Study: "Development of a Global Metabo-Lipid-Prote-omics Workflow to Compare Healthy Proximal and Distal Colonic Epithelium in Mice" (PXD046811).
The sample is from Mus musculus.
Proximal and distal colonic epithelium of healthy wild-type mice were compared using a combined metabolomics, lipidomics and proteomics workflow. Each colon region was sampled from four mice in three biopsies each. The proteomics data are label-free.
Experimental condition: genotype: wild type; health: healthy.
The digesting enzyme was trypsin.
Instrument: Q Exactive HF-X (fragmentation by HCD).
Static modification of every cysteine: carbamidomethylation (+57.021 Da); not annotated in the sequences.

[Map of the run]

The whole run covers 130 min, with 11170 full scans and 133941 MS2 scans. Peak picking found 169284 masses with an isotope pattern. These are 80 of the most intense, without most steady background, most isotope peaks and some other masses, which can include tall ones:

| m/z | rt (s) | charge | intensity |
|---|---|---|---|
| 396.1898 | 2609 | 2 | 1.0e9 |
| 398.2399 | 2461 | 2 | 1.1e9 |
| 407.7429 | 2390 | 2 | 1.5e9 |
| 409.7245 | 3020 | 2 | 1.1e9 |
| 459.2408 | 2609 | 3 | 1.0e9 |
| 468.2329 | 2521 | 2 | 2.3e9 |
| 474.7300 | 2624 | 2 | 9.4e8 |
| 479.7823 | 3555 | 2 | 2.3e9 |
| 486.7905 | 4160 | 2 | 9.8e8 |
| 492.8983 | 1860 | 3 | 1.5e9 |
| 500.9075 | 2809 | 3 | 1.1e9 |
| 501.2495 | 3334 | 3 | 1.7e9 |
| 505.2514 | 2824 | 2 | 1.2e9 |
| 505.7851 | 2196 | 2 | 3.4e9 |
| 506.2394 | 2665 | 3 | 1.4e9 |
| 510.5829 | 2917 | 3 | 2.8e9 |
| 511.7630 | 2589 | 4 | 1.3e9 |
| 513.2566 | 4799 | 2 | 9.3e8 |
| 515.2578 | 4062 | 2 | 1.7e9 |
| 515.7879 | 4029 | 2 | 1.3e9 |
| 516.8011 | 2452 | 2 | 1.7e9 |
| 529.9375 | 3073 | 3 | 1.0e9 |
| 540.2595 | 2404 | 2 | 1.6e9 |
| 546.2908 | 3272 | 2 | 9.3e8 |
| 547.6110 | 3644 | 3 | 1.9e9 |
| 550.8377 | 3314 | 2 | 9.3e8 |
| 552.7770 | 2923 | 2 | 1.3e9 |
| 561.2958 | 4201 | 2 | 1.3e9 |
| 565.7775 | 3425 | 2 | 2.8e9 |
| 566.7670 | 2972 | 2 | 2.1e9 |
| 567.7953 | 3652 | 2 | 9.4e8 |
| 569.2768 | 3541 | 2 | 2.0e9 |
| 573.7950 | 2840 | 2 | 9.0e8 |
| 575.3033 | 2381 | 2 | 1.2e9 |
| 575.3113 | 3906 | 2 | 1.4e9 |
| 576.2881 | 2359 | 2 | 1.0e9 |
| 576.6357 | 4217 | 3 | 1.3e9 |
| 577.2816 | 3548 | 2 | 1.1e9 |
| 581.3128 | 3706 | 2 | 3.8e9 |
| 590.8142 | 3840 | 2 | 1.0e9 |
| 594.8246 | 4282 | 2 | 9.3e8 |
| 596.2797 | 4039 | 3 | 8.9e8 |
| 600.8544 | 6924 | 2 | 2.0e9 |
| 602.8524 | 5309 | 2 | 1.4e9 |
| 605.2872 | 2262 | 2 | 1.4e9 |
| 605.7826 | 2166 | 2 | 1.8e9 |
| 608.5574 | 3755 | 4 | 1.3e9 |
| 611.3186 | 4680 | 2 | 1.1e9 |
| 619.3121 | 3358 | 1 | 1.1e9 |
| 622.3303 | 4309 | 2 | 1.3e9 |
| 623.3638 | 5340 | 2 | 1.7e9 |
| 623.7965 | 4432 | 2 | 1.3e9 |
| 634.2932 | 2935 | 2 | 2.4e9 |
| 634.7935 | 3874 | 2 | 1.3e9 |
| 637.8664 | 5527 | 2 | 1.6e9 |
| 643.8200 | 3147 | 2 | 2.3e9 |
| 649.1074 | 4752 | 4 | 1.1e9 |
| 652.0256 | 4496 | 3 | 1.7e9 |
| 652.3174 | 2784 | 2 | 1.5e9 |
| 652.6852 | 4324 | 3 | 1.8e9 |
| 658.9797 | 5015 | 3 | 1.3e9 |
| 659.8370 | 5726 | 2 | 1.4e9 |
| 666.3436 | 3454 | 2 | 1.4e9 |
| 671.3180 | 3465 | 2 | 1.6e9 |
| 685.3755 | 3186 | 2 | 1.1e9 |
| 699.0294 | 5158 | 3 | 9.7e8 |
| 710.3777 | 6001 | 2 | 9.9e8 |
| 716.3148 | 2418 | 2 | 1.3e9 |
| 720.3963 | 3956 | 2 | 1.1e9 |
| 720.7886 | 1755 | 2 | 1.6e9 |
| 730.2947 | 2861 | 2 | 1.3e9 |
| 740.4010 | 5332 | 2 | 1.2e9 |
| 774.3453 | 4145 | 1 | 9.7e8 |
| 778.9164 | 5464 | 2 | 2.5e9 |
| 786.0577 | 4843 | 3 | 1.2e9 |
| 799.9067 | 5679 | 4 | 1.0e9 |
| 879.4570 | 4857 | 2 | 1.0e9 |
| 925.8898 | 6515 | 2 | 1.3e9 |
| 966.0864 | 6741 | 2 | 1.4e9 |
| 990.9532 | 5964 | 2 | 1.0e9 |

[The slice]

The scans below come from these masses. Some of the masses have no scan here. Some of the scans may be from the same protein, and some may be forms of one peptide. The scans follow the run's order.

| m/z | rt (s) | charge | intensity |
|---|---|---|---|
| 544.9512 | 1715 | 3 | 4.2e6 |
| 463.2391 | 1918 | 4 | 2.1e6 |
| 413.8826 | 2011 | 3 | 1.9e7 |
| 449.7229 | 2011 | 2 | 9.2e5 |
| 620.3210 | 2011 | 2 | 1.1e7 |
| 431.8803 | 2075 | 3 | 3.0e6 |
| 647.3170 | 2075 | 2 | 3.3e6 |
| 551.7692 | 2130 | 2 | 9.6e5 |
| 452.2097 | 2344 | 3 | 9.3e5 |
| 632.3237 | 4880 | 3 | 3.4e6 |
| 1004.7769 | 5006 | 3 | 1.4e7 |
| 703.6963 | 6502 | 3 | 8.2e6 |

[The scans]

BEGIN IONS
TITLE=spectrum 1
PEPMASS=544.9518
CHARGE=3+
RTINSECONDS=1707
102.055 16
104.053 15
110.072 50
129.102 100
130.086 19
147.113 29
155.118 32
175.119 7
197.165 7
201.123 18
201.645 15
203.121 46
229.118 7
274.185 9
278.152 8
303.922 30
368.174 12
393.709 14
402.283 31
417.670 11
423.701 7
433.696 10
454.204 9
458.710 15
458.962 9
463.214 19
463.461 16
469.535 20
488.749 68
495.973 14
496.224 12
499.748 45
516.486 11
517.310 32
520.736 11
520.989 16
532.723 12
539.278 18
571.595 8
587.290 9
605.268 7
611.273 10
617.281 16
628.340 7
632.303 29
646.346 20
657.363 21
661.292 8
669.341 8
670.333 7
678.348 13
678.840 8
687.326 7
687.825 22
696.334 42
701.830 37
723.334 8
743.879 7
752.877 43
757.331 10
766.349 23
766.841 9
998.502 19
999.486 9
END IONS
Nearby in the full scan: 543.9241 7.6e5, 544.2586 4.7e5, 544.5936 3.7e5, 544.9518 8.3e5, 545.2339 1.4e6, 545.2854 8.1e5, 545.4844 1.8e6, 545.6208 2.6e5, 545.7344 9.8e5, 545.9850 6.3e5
Fragment annotation:
mz,ion
147.113,y1
278.152,y2
723.334,y7
488.749,y9(2+)
632.303,y12(2+)
696.334,y13(2+)
752.877,y14(2+)
657.363,b6
678.348,b13(2+)
743.879,b14(2+)
129.102,y1-H2O
130.086,y1-NH3
687.326,y13-H2O(2+)
687.825,y13-NH3(2+)
669.341,b13-H2O(2+)
539.278,precursor-NH3(3+)
102.055,imm(E)
104.053,imm(M)
Sequence: KLQGTEPRPSSSSMK (very high)
Protein: Kinesin light chain 4 (Klc4, Q9DBS5)

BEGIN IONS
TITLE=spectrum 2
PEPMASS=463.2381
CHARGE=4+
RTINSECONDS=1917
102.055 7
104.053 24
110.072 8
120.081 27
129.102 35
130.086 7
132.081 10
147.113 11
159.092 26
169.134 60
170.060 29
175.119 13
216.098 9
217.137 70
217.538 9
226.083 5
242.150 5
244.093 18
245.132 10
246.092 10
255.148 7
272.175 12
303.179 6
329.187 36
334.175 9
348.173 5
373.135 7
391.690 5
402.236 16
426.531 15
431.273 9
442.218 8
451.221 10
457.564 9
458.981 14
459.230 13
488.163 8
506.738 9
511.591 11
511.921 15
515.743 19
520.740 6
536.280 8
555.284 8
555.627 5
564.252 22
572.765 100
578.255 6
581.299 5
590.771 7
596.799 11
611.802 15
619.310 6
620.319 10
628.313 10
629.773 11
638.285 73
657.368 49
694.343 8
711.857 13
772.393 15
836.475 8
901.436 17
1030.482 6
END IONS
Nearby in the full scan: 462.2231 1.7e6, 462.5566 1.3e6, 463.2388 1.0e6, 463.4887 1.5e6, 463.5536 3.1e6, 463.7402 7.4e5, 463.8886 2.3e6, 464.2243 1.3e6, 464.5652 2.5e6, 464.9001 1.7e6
Fragment annotation:
mz,ion
147.113,y1
402.236,y4
711.857,y14(2+)
555.284,y16(3+)
129.102,y1-H2O
130.086,y1-NH3
572.765,b10-H2O(2+)
272.175,a2
458.981,precursor-NH3(4+)
102.055,imm(E)
159.092,imm(W)
459.230,precursor-NH3(4+) isotope
Sequence: WLQETSKDSSGTKPASK (high)
Protein: Host cell factor 1 (Hcfc1, Q61191)
Likely also present: IMNEEDPEKQR, charge 3, m/z 463.55; its peaks: y1 175.119, b2 245.132, y2 303.179, y3 431.273, y5 657.368, y6 772.393, y7 901.436, y8 1030.482

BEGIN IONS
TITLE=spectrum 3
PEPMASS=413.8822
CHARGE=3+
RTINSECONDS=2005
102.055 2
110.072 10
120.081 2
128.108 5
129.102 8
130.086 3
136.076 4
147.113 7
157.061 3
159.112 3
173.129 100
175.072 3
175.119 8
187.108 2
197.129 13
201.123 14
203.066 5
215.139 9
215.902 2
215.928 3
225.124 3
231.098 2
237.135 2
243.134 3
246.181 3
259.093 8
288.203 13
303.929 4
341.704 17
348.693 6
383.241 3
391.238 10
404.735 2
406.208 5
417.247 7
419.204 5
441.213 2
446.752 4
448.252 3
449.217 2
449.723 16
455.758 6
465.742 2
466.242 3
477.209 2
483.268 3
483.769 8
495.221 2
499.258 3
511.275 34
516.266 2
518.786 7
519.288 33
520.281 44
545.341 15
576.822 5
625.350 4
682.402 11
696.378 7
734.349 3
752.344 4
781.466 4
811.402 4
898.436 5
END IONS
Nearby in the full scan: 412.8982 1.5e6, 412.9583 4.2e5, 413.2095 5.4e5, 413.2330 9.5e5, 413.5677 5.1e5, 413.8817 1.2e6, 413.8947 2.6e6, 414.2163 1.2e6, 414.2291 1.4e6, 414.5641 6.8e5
Fragment annotation:
mz,ion
147.113,y1
246.181,y2
383.241,y3
625.350,y5
696.378,y6
348.693,y6(2+)
811.402,y7
406.208,y7(2+)
898.436,y8
449.723,y8(2+)
499.258,y9(2+)
243.134,b2
129.102,y1-H2O
130.086,y1-NH3
441.213,y8-NH3(2+)
225.124,b2-H2O
102.055,a1
215.139,a2
110.072,imm(H)
Sequence: ELVSDANQHVK (very high)
Protein: Serine/threonine-protein phosphatase 2A 65 kDa regulatory subunit A alpha isoform (Ppp2r1a, Q76MZ3)
Likely also present: SIEEVHKEIR, charge 3, m/z 413.89; its peaks: y1 175.119, b2 201.123, y2 288.203, y3 417.247, y4 545.341, y5 682.402, y6 781.466

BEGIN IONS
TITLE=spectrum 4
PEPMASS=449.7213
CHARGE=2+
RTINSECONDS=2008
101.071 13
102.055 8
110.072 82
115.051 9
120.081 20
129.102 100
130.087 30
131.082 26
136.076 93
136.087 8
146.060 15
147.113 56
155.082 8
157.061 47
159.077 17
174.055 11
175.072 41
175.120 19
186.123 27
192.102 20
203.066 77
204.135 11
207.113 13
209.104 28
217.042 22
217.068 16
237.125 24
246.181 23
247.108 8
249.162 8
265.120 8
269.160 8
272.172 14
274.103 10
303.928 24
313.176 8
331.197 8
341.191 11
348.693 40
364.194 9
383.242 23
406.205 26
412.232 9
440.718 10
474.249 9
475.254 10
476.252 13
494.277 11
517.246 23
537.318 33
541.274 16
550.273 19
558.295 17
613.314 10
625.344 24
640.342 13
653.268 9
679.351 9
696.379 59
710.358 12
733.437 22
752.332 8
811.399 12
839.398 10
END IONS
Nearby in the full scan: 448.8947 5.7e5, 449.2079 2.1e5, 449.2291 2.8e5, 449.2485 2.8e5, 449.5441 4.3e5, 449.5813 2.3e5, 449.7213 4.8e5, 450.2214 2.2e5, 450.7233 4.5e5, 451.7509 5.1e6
Compared with scan 3, this peptide measures about 341.20 Da lighter. The two peak together, so the shorter may have broken off the longer in the ion source. The peaks in common include scan 3's y1, y2, y3, y5, y6, y6(2+), y7 and y7(2+).
Fragment annotation:
mz,ion
147.113,y1
246.181,y2
383.242,y3
625.344,y5
313.176,y5(2+)
696.379,y6
348.693,y6(2+)
811.399,y7
406.205,y7(2+)
203.066,b2
274.103,b3
653.268,b6
752.332,b7
129.102,y1-H2O
130.087,y1-NH3
494.277,y4-NH3
679.351,y6-NH3
175.072,a2
440.718,precursor-H2O(2+)
101.071,imm(Q)
110.072,imm(H)
Sequence: SDANQHVK (very high)
Protein: Serine/threonine-protein phosphatase 2A 65 kDa regulatory subunit A alpha isoform (Ppp2r1a, Q76MZ3)

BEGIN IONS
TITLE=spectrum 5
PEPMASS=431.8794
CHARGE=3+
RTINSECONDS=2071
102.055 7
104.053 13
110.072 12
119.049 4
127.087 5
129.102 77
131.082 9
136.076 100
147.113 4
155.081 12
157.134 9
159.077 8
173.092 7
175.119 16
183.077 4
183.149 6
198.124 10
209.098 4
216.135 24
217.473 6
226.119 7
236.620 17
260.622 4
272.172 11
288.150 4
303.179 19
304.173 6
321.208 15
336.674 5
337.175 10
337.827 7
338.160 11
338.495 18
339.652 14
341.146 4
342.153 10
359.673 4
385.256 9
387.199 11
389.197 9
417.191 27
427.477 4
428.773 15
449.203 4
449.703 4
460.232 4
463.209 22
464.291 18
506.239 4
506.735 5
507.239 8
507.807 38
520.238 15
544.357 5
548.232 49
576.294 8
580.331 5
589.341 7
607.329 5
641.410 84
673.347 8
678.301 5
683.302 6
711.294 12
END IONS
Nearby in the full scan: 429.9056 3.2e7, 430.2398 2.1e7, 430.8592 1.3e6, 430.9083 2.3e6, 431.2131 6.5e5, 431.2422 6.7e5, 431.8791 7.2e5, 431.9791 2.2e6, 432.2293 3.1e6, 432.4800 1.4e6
Fragment annotation:
mz,ion
175.119,y1
303.179,y2
463.209,y3
576.294,y4
673.347,y5
337.175,y5(2+)
359.673,b6(2+)
102.055,imm(E)
136.076,imm(Y)
Sequence: YKEAEPLCQR (very high)
Protein: Kinesin light chain 4 (Klc4, Q9DBS5)
Likely also present: MREMYSASKPLKGAR, charge 4, m/z 431.98; its peaks: b2 288.150, b3 417.191, y5 544.357, b4 548.232, y6 641.410, b5 711.294

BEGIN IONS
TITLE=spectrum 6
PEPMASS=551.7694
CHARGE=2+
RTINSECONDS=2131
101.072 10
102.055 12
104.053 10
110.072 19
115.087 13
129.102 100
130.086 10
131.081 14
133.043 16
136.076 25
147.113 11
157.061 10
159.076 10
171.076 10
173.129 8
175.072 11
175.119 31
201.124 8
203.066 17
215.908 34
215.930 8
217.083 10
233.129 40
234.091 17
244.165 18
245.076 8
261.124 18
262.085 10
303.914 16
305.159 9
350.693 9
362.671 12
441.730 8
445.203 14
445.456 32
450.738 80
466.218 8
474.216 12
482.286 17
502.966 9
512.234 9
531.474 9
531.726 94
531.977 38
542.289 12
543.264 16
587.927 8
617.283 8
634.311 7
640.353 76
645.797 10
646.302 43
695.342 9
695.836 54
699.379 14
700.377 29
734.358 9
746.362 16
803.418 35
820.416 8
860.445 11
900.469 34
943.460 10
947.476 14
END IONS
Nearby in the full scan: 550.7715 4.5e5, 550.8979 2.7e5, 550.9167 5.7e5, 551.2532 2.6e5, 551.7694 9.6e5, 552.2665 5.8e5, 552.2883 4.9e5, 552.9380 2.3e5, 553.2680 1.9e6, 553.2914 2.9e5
Fragment annotation:
mz,ion
175.119,y1
482.286,y4
640.353,y6
803.418,y7
900.469,y8
450.738,y8(2+)
203.066,b2
441.730,y8-H2O(2+)
175.072,a2
110.072,imm(H)
136.076,imm(Y)
Sequence: SDPYSAGHLR (very high)
Protein: Bromodomain-containing protein 4 (Brd4, Q9ESU6)

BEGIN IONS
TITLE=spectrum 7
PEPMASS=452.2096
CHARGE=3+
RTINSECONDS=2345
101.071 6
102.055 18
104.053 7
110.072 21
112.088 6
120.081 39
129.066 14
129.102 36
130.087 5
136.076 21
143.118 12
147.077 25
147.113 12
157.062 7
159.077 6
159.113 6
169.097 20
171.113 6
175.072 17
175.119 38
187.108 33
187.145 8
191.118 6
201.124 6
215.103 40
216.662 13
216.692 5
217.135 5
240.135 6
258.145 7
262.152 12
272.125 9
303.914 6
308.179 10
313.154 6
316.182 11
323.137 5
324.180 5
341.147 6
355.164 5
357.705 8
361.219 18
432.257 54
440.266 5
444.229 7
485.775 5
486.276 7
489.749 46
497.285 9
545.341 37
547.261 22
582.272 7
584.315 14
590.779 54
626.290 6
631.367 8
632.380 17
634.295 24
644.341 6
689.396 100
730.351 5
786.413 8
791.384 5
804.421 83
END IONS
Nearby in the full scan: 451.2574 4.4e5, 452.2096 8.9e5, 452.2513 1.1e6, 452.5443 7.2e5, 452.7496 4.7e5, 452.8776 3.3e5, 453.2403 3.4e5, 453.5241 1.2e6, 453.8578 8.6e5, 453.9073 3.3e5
Fragment annotation:
mz,ion
175.119,y1
308.179,y4(2+)
489.749,y7(2+)
547.261,y8(2+)
590.779,y9(2+)
634.295,y10(2+)
175.072,b2
582.272,y9-NH3(2+)
157.062,b2-H2O
147.077,a2
102.055,imm(E)
110.072,imm(H)
112.088,imm(R-NH3)
120.081,imm(F)
Sequence: SSSDSFEHFRR (very high)
Protein: Bromodomain-containing protein 4 (Brd4, Q9ESU6)

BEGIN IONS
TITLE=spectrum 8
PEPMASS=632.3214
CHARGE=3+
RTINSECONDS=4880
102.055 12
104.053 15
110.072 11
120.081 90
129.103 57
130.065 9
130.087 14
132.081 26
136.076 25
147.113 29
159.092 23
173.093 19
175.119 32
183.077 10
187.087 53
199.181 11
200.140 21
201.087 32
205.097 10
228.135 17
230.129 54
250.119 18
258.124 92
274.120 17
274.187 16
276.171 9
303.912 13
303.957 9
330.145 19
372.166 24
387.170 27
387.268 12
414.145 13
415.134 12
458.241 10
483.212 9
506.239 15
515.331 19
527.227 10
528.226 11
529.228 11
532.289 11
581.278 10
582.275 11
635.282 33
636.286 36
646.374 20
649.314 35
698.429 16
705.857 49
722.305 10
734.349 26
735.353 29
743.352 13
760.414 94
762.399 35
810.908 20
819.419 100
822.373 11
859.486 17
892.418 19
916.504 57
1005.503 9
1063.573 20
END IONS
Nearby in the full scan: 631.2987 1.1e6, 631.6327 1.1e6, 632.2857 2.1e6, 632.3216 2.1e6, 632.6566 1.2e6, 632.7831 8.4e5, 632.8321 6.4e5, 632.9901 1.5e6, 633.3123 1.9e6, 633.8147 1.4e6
Fragment annotation:
mz,ion
147.113,y1
649.314,y10(2+)
705.857,y11(2+)
762.399,y12(2+)
819.419,y13(2+)
258.124,b2
372.166,b3
129.103,y1-H2O
130.087,y1-NH3
810.908,y13-NH3(2+)
230.129,a2
102.055,imm(E)
120.081,imm(F)
159.092,imm(W)
Sequence: AWNLICDVSREEFKK (high)
Protein: Arginine--tRNA ligase, cytoplasmic (Rars1, Q9D0I9)

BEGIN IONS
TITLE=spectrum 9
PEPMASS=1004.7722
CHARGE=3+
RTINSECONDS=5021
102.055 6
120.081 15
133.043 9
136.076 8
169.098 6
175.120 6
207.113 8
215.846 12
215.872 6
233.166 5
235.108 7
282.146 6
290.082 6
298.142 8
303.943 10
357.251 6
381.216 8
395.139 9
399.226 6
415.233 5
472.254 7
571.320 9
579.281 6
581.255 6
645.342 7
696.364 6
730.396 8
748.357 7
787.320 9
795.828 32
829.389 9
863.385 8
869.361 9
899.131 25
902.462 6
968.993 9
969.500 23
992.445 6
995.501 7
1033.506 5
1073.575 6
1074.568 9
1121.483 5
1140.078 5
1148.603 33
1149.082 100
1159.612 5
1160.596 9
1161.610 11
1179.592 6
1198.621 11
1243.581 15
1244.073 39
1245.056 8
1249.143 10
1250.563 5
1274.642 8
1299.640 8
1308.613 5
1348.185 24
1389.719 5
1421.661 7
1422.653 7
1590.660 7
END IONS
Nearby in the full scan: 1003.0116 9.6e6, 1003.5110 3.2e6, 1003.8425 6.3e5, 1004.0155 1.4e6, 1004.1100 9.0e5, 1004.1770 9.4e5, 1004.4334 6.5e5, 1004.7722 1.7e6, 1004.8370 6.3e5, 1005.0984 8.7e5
Fragment annotation:
mz,ion
175.120,y1
748.357,y7
863.385,y8
992.445,y9
1121.483,y10
1590.660,y14
795.828,y14(2+)
869.361,y15(2+)
581.255,b11(2+)
1421.661,b13
472.254,y4-H2O
787.320,y14-NH3(2+)
102.055,a1
120.081,imm(F)
1422.653,b13 isotope
Sequence: EGEATKDSLDDLFPNEEEEDSGNDLSR at M+1 (high)
Protein: Kinesin light chain 4 (Klc4, Q9DBS5)

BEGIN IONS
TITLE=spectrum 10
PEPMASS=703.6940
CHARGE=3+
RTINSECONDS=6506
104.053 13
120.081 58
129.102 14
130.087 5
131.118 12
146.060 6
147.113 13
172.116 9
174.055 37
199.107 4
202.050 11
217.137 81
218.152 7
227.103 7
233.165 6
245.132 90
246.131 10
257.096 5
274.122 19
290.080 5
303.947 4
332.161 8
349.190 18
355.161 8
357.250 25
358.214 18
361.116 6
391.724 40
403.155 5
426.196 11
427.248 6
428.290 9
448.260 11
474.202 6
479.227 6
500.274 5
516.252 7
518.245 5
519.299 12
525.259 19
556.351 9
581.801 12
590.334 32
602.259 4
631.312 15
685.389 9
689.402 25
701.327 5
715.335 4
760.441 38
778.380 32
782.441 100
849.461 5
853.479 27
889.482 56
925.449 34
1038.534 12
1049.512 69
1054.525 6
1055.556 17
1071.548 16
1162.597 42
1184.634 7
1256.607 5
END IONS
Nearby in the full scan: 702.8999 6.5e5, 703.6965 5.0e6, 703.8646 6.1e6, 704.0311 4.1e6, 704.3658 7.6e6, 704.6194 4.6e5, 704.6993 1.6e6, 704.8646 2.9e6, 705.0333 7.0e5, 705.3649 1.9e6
Fragment annotation:
mz,ion
147.113,y1
218.152,y2
349.190,y3
448.260,y4
519.299,y5
590.334,y6
689.402,y7
760.441,y8
889.482,y9
1049.512,y10
525.259,y10(2+)
1162.597,y11
581.801,y11(2+)
129.102,y1-H2O
130.087,y1-NH3
332.161,y3-NH3
516.252,y10-H2O(2+)
358.214,internal MLL
361.116,internal CEA
474.202,internal LCEA
518.245,internal MLLC
104.053,imm(M)
Sequence: VNM(+15.99)WRMLLCEAVAAVMAK (low); else VNMWRM(+15.99)LLCEAVAAVMAK (low)
Protein: Arginine--tRNA ligase, cytoplasmic (Rars1, Q9D0I9)

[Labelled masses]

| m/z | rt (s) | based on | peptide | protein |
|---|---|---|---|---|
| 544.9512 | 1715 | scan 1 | KLQGTEPRPSSSSMK | Klc4 |
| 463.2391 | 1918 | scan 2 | WLQETSKDSSGTKPASK | Hcfc1 |
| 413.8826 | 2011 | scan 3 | ELVSDANQHVK | Ppp2r1a |
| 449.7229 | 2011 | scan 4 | SDANQHVK | Ppp2r1a |
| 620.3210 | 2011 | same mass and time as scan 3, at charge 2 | ELVSDANQHVK | Ppp2r1a |
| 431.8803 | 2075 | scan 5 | YKEAEPLCQR | Klc4 |
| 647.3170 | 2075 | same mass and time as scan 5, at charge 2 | YKEAEPLCQR | Klc4 |
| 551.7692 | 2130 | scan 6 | SDPYSAGHLR | Brd4 |
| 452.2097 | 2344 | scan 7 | SSSDSFEHFRR | Brd4 |
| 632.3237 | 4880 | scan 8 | AWNLICDVSREEFKK | Rars1 |
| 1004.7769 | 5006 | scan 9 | EGEATKDSLDDLFPNEEEEDSGNDLSR at M+1 | Klc4 |
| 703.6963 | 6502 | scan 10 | VNM(+15.99)WRMLLCEAVAAVMAK (site uncertain) | Rars1 |

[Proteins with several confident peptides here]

- Scans 1, 5 and 9: 3 peptides of Kinesin light chain 4 (Klc4, Q9DBS5). These scans cover residues 167-193, 311-320 and 572-586 of its 619 residues.
- Scans 3 and 4: 2 peptides of Serine/threonine-protein phosphatase 2A 65 kDa regulatory subunit A alpha isoform (Ppp2r1a, Q76MZ3). These scans cover residues 332-342 of its 589 residues.
- Scans 6 and 7: 2 peptides of Bromodomain-containing protein 4 (Brd4, Q9ESU6). These scans cover residues 1054-1063 and 1255-1265 of its 1400 residues.
- Scans 8 and 10: 2 peptides of Arginine--tRNA ligase, cytoplasmic (Rars1, Q9D0I9). These scans cover residues 307-321 and 630-647 of its 660 residues.